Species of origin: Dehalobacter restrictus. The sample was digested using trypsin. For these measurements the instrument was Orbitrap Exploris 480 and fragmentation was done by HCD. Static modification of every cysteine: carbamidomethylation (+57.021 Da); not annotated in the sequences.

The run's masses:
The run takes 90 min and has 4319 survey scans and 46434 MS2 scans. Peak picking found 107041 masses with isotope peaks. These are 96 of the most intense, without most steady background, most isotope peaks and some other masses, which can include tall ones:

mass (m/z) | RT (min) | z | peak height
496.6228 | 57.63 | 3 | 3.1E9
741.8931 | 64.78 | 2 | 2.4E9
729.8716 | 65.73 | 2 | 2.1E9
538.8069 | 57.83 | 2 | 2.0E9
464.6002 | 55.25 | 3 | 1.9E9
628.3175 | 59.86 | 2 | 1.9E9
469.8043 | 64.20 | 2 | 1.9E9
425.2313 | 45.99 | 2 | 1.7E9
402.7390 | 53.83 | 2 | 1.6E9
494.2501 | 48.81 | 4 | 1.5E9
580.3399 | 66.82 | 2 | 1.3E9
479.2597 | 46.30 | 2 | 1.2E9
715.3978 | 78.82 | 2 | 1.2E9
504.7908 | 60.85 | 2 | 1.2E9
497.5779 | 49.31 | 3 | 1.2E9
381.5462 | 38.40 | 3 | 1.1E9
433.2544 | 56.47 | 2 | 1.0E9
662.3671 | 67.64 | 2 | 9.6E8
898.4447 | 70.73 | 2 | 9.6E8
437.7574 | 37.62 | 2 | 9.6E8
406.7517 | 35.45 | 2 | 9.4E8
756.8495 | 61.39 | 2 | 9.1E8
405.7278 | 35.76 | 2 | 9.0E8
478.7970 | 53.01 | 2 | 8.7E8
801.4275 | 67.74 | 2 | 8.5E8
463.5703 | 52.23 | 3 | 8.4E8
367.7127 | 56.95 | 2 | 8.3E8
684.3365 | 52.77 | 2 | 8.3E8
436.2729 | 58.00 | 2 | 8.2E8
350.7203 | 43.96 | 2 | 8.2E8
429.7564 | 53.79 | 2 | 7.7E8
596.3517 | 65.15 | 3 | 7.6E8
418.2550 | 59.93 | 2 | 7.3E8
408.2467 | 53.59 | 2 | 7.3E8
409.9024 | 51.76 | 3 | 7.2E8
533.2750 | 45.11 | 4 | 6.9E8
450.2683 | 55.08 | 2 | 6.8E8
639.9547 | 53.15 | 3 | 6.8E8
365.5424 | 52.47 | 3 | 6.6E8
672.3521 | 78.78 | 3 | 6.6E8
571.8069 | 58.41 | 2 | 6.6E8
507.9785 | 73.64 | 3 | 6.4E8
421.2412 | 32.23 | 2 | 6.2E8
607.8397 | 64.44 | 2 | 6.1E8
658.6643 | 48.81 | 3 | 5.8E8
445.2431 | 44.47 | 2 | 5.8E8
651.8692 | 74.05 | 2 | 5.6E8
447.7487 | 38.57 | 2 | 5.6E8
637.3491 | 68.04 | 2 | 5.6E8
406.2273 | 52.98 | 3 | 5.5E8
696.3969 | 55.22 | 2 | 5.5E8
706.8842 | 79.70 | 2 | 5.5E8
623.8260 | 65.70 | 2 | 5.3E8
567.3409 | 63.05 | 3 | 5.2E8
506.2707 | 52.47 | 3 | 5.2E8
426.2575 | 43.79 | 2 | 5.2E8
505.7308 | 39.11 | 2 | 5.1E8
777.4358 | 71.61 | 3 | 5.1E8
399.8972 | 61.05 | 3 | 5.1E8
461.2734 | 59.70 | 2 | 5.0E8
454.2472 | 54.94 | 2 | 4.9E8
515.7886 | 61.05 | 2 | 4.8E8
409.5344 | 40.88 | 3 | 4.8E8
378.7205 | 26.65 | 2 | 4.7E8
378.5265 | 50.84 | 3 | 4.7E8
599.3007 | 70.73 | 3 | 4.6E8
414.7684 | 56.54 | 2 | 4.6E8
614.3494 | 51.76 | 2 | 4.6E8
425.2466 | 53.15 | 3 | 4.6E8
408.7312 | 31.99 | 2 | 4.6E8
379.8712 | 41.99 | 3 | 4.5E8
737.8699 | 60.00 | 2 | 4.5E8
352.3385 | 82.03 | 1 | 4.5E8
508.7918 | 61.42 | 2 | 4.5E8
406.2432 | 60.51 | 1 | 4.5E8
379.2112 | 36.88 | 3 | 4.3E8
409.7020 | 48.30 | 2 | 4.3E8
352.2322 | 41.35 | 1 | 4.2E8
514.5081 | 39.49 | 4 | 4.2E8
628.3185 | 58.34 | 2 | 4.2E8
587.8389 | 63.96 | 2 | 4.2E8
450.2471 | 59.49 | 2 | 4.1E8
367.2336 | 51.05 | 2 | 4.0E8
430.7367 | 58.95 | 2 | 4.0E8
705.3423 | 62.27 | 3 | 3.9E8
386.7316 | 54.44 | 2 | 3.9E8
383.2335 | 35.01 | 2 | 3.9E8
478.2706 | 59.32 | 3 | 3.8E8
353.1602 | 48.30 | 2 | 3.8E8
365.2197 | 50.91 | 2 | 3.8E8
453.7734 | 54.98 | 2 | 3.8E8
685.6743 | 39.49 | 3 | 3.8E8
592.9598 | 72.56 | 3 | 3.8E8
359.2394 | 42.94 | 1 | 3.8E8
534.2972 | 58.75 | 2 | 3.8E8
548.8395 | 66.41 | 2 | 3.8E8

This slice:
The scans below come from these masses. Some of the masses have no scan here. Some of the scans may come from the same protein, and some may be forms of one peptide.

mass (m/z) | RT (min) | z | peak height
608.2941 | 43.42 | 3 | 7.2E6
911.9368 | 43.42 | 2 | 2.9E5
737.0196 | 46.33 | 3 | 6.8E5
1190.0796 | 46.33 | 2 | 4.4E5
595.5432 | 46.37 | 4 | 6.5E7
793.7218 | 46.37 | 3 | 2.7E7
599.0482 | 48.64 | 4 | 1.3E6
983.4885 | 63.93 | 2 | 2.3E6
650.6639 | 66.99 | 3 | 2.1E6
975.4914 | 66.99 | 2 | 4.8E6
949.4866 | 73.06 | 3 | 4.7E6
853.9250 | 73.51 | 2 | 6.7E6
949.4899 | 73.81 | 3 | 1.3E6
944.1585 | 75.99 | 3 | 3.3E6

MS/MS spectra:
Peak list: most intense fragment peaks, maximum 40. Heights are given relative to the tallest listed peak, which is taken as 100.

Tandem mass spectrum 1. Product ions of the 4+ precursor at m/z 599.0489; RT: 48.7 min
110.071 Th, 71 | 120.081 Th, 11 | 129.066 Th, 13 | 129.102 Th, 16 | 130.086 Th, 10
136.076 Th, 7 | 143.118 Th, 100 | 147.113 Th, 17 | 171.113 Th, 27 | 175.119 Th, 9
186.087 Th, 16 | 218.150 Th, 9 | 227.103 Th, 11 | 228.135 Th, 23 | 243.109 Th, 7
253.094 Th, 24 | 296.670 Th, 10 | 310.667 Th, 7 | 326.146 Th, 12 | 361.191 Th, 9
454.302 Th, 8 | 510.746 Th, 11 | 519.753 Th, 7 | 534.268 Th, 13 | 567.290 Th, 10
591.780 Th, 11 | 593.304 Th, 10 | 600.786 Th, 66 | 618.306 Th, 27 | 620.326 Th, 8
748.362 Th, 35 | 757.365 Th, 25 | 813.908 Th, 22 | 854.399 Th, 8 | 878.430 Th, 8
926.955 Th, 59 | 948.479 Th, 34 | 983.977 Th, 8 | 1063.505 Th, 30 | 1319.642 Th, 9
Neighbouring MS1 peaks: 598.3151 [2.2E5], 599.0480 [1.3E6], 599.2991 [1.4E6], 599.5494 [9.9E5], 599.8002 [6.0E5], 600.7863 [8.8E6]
Candidates, best first:
1. GLGAGANPEIGHSAAEE(me)SRDEIAK (confidence 10%)
2. GLGAGANPEIGHSAAE(me)ESRDEIAK (confidence 10%)
3. GLGAGANPEIGHSAAEESRDE(me)IAK (confidence 10%)
4. GLGAGANPEIGHSAAEESRD(me)EIAK (confidence 5%)
5. none of these (confidence 65%)
The doubt is over which residue is modified.
Assignments, assuming the first:
- 110.071: imm H
- 129.066: internal GA
- 129.102: y1-H2O+
- 130.086: y1-NH3+
- 143.118: a2+
- 147.113: y1+
- 171.113: b2+
- 186.087: internal AN
- 218.150: y2+
- 227.103: internal PE
- 228.135: b3+
- 243.109: internal GAN
- 534.268: internal PEIGH
- 618.306: y17+++
- 748.362: y14-H2O++
- 757.365: y14++
- 813.908: y15++
- 878.430: y16++
- 926.955: y17++
- 983.977: y18++
- 1319.642: y12+

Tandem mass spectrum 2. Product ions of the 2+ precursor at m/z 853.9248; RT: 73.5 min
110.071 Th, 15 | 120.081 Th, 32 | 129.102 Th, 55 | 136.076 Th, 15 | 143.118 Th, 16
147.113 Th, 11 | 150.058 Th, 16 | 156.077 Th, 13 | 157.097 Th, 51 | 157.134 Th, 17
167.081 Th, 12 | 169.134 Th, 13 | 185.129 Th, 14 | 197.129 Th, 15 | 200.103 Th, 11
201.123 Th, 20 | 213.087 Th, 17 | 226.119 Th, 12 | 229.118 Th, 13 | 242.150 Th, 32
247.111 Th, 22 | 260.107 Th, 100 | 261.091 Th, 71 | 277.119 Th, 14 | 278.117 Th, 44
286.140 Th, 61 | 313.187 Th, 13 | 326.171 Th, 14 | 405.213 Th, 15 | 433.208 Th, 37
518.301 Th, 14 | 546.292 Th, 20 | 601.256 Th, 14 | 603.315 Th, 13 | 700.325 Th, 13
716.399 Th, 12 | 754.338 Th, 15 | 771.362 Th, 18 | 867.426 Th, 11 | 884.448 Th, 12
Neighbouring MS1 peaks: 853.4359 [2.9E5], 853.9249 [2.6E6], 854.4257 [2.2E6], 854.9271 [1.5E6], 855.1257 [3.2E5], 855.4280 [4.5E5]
Candidates, best first:
1. GVEFIGLNTDAQALQM (confidence 99%)
Assignments:
- 120.081: imm F
- 129.102: a2+
- 150.058: y1+
- 157.097: b2+
- 157.134: internal AL-CO
- 185.129: internal AL
- 200.103: internal AQ
- 201.123: internal VE-CO
- 229.118: internal VE
- 242.150: internal LQ
- 260.107: y2-H2O+
- 261.091: y2-NH3+
- 277.119: internal EF
- 278.117: y2+
- 286.140: b3+
- 313.187: internal QAL
- 405.213: a4+
- 433.208: b4+
- 518.301: a5+
- 546.292: b5+
- 603.315: b6+
- 716.399: b7+

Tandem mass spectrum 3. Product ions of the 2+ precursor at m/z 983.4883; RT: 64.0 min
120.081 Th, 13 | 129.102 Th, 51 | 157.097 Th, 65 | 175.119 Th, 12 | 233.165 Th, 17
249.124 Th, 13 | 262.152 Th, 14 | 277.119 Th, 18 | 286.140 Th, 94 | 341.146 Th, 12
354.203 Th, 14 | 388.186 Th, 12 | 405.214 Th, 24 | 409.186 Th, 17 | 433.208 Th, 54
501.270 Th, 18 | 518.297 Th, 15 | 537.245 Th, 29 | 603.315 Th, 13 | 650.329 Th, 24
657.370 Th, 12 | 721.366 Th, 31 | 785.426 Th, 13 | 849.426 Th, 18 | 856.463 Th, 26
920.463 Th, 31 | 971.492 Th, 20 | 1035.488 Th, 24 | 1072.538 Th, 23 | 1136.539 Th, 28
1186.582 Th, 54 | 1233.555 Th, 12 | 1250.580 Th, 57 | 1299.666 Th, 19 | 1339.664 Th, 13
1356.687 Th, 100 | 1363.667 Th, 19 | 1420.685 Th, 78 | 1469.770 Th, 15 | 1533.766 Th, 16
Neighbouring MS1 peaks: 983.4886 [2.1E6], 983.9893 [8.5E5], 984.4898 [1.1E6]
Relative to scan 2, this peptide measures about 259.13 Da heavier. The peaks in common include scan 2's b2+, b3+, b4+ and b6+. Shifted by that mass: scan 2's y1+ to 409.186 (y3+ here), y2+ to 537.245 (y4+ here).
Candidates, best first:
1. GVEFIGLNTDAQALQM(ox)SR (confidence 99%)
Assignments:
- 120.081: imm F
- 129.102: a2+
- 157.097: b2+
- 175.119: y1+
- 249.124: internal EF-CO
- 262.152: y2+
- 277.119: internal EF
- 286.140: b3+
- 405.214: a4+
- 409.186: y3+
- 433.208: b4+
- 537.245: y4+
- 603.315: b6+
- 650.329: y5+
- 657.370: y6-CH4SO+
- 721.366: y6+
- 785.426: y7-CH4SO+
- 849.426: y7+
- 856.463: y8-CH4SO+
- 920.463: y8+
- 971.492: y9-CH4SO+
- 1035.488: y9+
- 1072.538: y10-CH4SO+
- 1136.539: y10+
- 1186.582: y11-CH4SO+
- 1233.555: y11-NH3+
- 1250.580: y11+
- 1299.666: y12-CH4SO+
- 1356.687: y13-CH4SO+
- 1363.667: y12+
- 1420.685: y13+
- 1469.770: y14-CH4SO+
- 1533.766: y14+

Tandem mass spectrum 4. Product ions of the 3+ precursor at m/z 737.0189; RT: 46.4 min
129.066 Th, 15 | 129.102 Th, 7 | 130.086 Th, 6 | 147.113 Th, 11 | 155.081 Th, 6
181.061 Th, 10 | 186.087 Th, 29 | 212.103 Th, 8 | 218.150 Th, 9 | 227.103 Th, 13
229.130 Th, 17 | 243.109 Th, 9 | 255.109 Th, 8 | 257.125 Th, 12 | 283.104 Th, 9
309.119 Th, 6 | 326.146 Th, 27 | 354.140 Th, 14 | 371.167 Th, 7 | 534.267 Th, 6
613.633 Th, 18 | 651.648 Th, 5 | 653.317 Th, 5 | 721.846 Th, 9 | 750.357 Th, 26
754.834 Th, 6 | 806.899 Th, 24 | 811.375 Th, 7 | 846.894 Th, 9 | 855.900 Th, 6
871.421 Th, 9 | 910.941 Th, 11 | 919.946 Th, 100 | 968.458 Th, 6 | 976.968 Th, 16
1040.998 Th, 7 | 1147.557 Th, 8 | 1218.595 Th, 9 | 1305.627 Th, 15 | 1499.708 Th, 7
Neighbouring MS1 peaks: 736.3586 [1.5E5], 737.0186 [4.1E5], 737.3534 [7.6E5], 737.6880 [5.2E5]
Candidates, best first:
1. GAGANPEIGHSAAEESRDEIAK (confidence 99%)
Assignments:
- 129.066: b2+
- 129.102: y1-H2O+
- 130.086: y1-NH3+
- 147.113: y1+
- 186.087: b3+
- 212.103: internal NP
- 218.150: y2+
- 227.103: internal PE
- 229.130: a4+
- 243.109: internal GAN
- 257.125: b4+
- 354.140: b5-NH3+
- 371.167: b5+
- 534.267: internal PEIGH
- 653.317: y12++
- 721.846: y13++
- 750.357: y14++
- 806.899: y15++
- 871.421: y16++
- 910.941: y17-H2O++
- 919.946: y17++
- 968.458: y18-NH3++
- 976.968: y18++
- 1040.998: y20++
- 1147.557: y10+
- 1218.595: y11+
- 1305.627: y12+
- 1499.708: y14+

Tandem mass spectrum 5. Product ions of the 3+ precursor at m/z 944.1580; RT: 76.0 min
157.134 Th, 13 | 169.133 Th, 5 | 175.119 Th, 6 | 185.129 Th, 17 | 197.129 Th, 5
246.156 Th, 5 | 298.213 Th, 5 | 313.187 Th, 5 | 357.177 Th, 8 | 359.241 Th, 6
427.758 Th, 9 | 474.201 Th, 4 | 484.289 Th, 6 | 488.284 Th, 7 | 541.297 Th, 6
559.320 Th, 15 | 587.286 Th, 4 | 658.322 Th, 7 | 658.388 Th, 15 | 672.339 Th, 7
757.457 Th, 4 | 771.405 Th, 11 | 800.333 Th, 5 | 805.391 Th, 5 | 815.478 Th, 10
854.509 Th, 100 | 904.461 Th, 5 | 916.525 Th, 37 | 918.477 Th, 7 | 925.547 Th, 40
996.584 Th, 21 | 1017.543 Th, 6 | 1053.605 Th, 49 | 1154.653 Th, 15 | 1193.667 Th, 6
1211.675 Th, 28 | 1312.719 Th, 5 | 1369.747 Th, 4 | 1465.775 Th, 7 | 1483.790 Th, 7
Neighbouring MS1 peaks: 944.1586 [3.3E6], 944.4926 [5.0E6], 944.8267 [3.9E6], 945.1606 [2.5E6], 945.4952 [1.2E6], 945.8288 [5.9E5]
Candidates, best first:
1. ALLGADMVFVAAGMGGGTGTGAAPVVAEIAR (confidence 99%)
Assignments:
- 157.134: a2+
- 169.133: internal PV-CO
- 175.119: y1+
- 185.129: b2+
- 197.129: internal PV
- 246.156: y2+
- 298.213: b3+
- 357.177: internal LGAD
- 359.241: y3+
- 427.758: y8++
- 488.284: y4+
- 541.297: b6+
- 559.320: y5+
- 658.388: y6+
- 672.339: b7+
- 757.457: y7+
- 771.405: b8+
- 854.509: y8+
- 918.477: b9+
- 925.547: y9+
- 996.584: y10+
- 1017.543: b10+
- 1053.605: y11+
- 1154.653: y12+
- 1193.667: y13-H2O+
- 1211.675: y13+
- 1312.719: y14+
- 1369.747: y15+
- 1465.775: y17-H2O+
- 1483.790: y17+

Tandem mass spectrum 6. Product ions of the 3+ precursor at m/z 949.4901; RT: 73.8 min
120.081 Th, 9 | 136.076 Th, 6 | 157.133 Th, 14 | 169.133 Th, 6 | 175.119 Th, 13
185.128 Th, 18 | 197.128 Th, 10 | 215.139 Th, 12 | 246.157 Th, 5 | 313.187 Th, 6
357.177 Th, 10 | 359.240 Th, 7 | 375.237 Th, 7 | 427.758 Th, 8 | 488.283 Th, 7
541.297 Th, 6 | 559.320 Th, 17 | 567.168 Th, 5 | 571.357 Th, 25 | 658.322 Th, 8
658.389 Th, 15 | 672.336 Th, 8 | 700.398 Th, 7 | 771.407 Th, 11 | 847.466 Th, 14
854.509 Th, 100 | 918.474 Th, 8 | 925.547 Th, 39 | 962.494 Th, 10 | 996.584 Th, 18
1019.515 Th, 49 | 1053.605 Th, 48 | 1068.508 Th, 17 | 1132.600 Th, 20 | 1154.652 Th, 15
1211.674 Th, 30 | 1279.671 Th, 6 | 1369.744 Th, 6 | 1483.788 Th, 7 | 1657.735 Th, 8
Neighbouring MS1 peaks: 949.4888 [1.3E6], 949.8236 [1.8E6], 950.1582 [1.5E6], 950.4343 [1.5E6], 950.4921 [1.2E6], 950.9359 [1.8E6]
Relative to scan 5, this peptide measures about 16.00 Da heavier. Recurring here: scan 5's y8++, y9+, y10+, y11+, y12+, y13+, y15+ and y17+.
Candidates, best first:
1. ALLGADMVFVAAGM(ox)GGGTGTGAAPVVAEIAR (confidence 99%)
Assignments:
- 120.081: imm F
- 157.133: a2+
- 169.133: internal PV-CO
- 175.119: y1+
- 185.128: b2+
- 197.128: internal PV
- 246.157: y2+
- 357.177: internal LGAD
- 359.240: y3+
- 427.758: y8++
- 488.283: y4+
- 541.297: b6+
- 559.320: y5+
- 658.389: y6+
- 672.336: b7+
- 771.407: b8+
- 854.509: y8+
- 918.474: b9+
- 925.547: y9+
- 996.584: y10+
- 1053.605: y11+
- 1154.652: y12+
- 1211.674: y13+
- 1369.744: y15+
- 1483.788: y17+

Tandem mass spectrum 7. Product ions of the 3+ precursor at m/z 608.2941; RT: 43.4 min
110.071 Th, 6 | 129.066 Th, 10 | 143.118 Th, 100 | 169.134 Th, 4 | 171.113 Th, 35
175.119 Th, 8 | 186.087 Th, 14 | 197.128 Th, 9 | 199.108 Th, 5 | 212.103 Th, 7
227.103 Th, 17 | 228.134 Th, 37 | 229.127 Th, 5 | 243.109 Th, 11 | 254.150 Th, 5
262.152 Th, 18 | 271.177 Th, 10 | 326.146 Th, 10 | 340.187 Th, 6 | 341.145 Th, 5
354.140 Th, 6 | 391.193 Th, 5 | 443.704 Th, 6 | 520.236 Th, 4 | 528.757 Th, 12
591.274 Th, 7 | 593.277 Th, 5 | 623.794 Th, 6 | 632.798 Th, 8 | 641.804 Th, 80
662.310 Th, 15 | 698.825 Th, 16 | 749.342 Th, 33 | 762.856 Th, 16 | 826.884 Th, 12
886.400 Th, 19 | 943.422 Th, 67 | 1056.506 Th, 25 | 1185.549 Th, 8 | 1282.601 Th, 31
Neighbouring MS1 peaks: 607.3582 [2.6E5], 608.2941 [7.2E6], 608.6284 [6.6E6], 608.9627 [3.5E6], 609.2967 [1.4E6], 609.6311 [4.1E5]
Candidates, best first:
1. GLGAGANPEIGHSAAEESR (confidence 99%)
Assignments:
- 110.071: imm H
- 129.066: internal GA
- 143.118: a2+
- 171.113: b2+
- 175.119: y1+
- 186.087: internal AN
- 199.108: internal PE-CO
- 212.103: internal NP
- 227.103: internal PE
- 228.134: b3+
- 243.109: internal GAN
- 262.152: y2+
- 340.187: internal PEI
- 341.145: internal NPE
- 391.193: y3+
- 443.704: y8++
- 520.236: y4+
- 528.757: y10++
- 591.274: y5+
- 593.277: y11++
- 632.798: y12-H2O++
- 641.804: y12++
- 662.310: y6+
- 698.825: y13++
- 749.342: y7+
- 762.856: y15++
- 826.884: y17++
- 886.400: y8+
- 943.422: y9+
- 1056.506: y10+
- 1185.549: y11+
- 1282.601: y12+

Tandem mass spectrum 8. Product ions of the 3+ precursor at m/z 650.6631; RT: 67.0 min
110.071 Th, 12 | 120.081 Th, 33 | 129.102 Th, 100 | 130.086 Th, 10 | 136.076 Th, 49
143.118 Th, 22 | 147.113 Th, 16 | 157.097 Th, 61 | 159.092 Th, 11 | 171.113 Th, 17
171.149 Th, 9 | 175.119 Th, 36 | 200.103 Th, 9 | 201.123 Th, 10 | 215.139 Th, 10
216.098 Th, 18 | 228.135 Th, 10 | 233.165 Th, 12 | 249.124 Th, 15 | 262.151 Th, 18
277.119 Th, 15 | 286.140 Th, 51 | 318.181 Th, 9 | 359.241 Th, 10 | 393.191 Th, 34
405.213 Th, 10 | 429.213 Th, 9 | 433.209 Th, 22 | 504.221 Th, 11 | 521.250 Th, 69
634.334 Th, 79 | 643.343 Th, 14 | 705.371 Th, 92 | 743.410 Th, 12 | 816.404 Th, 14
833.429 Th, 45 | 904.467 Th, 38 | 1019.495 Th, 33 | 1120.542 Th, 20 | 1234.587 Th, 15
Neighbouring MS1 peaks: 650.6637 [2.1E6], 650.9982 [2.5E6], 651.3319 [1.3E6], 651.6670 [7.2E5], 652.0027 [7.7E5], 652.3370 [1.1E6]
Against scan 3, this peptide measures about 15.99 Da lighter. Shared peaks include that scan's b2+, b3+, b4+, y1+ and y2+. Moved by the same mass: that scan's y3+ to 393.191, y4+ to 521.250, y5+ to 634.334, y6+ to 705.371, y7+ to 833.429.
Candidates, best first:
1. GVEFIGLNTDAQALQMSR (confidence 99%)
Assignments:
- 120.081: imm F
- 129.102: a2+
- 143.118: internal IG-CO
- 157.097: b2+
- 171.113: internal IG
- 175.119: y1+
- 200.103: internal AQ
- 216.098: internal NT
- 228.135: internal LN
- 249.124: internal EF-CO
- 262.151: y2+
- 277.119: internal EF
- 286.140: b3+
- 318.181: internal FIG
- 393.191: y3+
- 405.213: a4+
- 433.209: b4+
- 504.221: y4-NH3+
- 521.250: y4+
- 634.334: y5+
- 705.371: y6+
- 816.404: y7-NH3+
- 833.429: y7+
- 904.467: y8+
- 1019.495: y9+
- 1120.542: y10+
- 1234.587: y11+

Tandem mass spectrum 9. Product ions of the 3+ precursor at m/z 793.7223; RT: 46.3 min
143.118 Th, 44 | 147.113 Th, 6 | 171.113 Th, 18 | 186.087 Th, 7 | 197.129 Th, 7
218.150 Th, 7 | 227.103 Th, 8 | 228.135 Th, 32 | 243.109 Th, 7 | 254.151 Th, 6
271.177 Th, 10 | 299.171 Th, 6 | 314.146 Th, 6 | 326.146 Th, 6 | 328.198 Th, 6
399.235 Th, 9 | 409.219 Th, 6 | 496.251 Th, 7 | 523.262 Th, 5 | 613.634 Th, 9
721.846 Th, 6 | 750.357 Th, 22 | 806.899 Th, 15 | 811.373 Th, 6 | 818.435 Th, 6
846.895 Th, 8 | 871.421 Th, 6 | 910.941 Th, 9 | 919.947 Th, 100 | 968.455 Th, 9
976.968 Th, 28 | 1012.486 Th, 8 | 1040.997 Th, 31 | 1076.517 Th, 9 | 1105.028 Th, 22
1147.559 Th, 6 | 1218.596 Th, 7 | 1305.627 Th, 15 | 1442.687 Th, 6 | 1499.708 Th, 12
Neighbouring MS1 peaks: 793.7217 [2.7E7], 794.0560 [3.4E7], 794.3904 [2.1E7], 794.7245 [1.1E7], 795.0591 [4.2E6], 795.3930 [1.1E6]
Against scan 4, this peptide measures about 170.11 Da heavier. Shared peaks include that scan's y13++, y14+, y14++, y15++, y16++, y17++, y18++ and y20++. Moved by the same mass: that scan's b2+ to 299.171 (b4+ here).
Candidates, best first:
1. GLGAGANPEIGHSAAEESRDEIAK (confidence 99%)
Assignments:
- 143.118: a2+
- 147.113: y1+
- 171.113: b2+
- 186.087: internal AN
- 218.150: y2+
- 227.103: internal PE
- 228.135: b3+
- 243.109: internal GAN
- 271.177: a4+
- 299.171: b4+
- 314.146: internal AGAN
- 409.219: b6-H2O+
- 523.262: b7-H2O+
- 721.846: y13++
- 750.357: y14++
- 806.899: y15++
- 818.435: y7+
- 871.421: y16++
- 910.941: y17-H2O++
- 919.947: y17++
- 968.455: y18-NH3++
- 976.968: y18++
- 1012.486: y19++
- 1040.997: y20++
- 1076.517: y9+
- 1105.028: y22++
- 1147.559: y10+
- 1218.596: y11+
- 1305.627: y12+
- 1442.687: y13+
- 1499.708: y14+

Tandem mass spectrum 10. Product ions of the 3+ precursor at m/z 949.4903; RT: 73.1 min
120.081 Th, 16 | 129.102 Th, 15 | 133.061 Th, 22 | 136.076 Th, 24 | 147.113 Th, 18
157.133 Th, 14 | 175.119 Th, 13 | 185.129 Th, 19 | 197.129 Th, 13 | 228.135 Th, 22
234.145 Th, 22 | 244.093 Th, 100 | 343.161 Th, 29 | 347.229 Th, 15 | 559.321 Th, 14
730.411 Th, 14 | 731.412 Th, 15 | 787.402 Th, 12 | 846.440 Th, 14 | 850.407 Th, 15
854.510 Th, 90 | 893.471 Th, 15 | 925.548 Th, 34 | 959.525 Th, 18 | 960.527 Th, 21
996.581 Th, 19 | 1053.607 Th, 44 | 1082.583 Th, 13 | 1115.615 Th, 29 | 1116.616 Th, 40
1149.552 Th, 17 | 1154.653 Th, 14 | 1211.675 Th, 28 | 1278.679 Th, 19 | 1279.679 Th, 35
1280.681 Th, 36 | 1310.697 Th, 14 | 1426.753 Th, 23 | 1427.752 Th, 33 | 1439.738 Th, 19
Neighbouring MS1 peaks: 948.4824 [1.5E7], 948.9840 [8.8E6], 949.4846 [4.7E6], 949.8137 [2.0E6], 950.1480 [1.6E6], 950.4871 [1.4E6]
The same precursor as scan 6. A modification may sit on another residue here, which would move the fragments between the two sites. Shared peaks include that scan's y1+, y5+, y8+, y9+, y10+, y11+, y12+ and y13+.
Candidates, best first:
1. ALLGADM(ox)VFVAAGMGGGTGTGAAPVVAEIAR (confidence 90%)
Assignments:
- 120.081: imm F
- 157.133: a2+
- 175.119: y1+
- 185.129: b2+
- 244.093: internal GAD
- 559.321: y5+
- 787.402: b8+
- 854.510: y8+
- 925.548: y9+
- 996.581: y10+
- 1053.607: y11+
- 1154.653: y12+
- 1211.675: y13+
- 1426.753: y16+
- 1427.752: y16+ 13C

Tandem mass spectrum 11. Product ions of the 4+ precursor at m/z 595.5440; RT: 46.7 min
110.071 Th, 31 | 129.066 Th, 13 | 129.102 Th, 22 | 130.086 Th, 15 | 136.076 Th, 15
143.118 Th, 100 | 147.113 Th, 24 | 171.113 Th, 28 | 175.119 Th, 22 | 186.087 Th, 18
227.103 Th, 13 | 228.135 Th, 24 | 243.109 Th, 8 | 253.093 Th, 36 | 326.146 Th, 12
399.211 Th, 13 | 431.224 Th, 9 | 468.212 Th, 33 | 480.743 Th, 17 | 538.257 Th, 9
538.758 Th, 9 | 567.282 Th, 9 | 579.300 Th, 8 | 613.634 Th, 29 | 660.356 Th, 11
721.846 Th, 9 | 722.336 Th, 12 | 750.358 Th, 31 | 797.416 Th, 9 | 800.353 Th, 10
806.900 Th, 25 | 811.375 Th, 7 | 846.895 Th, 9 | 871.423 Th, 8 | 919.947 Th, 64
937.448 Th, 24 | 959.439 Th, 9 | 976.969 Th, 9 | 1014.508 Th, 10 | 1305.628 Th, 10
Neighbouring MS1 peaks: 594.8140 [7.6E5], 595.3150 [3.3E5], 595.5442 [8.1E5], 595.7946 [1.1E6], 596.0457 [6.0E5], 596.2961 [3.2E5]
The same neutral mass as scan 9, at another charge and at about the same time. Recurring here: scan 9's y1+, y12+, y13++, y14++, y15++, y16++, y17++ and y18++.
Candidates, best first:
1. GLGAGANPEIGHSAAEESRDEIAK (confidence 90%)
Assignments:
- 110.071: imm H
- 129.066: internal GA
- 129.102: y1-H2O+
- 130.086: y1-NH3+
- 143.118: a2+
- 147.113: y1+
- 171.113: b2+
- 186.087: internal AN
- 227.103: internal PE
- 228.135: b3+
- 243.109: internal GAN
- 538.758: y21++++
- 613.634: y17+++
- 721.846: y13++
- 750.358: y14++
- 806.900: y15++
- 871.423: y16++
- 919.947: y17++
- 976.969: y18++
- 1305.628: y12+

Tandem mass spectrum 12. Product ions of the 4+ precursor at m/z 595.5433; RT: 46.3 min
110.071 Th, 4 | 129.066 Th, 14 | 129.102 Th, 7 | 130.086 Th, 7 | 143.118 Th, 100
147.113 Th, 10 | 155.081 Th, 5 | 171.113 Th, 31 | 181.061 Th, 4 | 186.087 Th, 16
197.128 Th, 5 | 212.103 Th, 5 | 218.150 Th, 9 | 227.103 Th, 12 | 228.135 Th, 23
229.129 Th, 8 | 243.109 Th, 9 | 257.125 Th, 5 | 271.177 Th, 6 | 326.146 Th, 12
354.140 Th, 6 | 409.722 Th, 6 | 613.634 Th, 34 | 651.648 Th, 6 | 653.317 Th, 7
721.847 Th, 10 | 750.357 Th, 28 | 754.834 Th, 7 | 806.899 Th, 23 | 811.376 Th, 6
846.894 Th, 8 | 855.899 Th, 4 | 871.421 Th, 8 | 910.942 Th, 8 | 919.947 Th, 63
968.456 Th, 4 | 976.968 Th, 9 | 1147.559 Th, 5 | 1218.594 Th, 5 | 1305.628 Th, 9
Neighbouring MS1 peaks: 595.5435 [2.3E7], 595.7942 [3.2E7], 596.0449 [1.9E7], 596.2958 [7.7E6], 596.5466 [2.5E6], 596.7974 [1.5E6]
Same neutral mass as scan 9, in a different charge state and at about the same time. Recurring here: that scan's y11+, y12+, y13++, y14++, y15++, y16++, y17++ and y18++.
Candidates, best first:
1. GLGAGANPEIGHSAAEESRDEIAK (confidence 99%)
Assignments:
- 110.071: imm H
- 129.066: internal GA
- 129.102: y1-H2O+
- 130.086: y1-NH3+
- 143.118: a2+
- 147.113: y1+
- 171.113: b2+
- 186.087: internal AN
- 212.103: internal NP
- 218.150: y2+
- 227.103: internal PE
- 228.135: b3+
- 243.109: internal GAN
- 257.125: internal GAGA
- 409.722: y7++
- 613.634: y17+++
- 651.648: y18+++
- 653.317: y12++
- 721.847: y13++
- 750.357: y14++
- 806.899: y15++
- 871.421: y16++
- 910.942: y17-H2O++
- 919.947: y17++
- 968.456: y18-NH3++
- 976.968: y18++
- 1147.559: y10+
- 1218.594: y11+
- 1305.628: y12+

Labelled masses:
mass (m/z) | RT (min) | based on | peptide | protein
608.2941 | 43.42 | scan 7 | GLGAGANPEIGHSAAEESR | ftsZ
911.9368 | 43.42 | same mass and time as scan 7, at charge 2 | GLGAGANPEIGHSAAEESR | ftsZ
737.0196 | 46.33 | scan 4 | GAGANPEIGHSAAEESRDEIAK | ftsZ
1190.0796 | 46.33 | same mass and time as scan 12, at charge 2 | GLGAGANPEIGHSAAEESRDEIAK | ftsZ
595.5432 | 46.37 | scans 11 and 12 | GLGAGANPEIGHSAAEESRDEIAK | ftsZ
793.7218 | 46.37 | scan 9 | GLGAGANPEIGHSAAEESRDEIAK | ftsZ
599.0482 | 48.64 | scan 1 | GLGAGANPEIGHSAAEE(me)SRDEIAK (only a guess) | ftsZ, if the peptide is right
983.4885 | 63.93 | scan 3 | GVEFIGLNTDAQALQM(ox)SR | ftsZ
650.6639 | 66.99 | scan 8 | GVEFIGLNTDAQALQMSR | ftsZ
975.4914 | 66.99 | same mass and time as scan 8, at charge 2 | GVEFIGLNTDAQALQMSR | ftsZ
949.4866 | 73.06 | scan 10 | ALLGADM(ox)VFVAAGMGGGTGTGAAPVVAEIAR | ftsZ
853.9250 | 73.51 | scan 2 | GVEFIGLNTDAQALQM | ftsZ
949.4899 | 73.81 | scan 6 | ALLGADMVFVAAGM(ox)GGGTGTGAAPVVAEIAR | ftsZ
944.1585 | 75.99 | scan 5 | ALLGADMVFVAAGMGGGTGTGAAPVVAEIAR | ftsZ

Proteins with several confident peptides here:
- Scans 2, 3, 4, 5, 6, 7, 8, 9, 10, 11 and 12: 6 peptides of Cell division protein FtsZ (ftsZ, A0A857DJR7). These scans cover residues 37-54 and 68-122 of its 354 residues. Scan 1 may belong here too.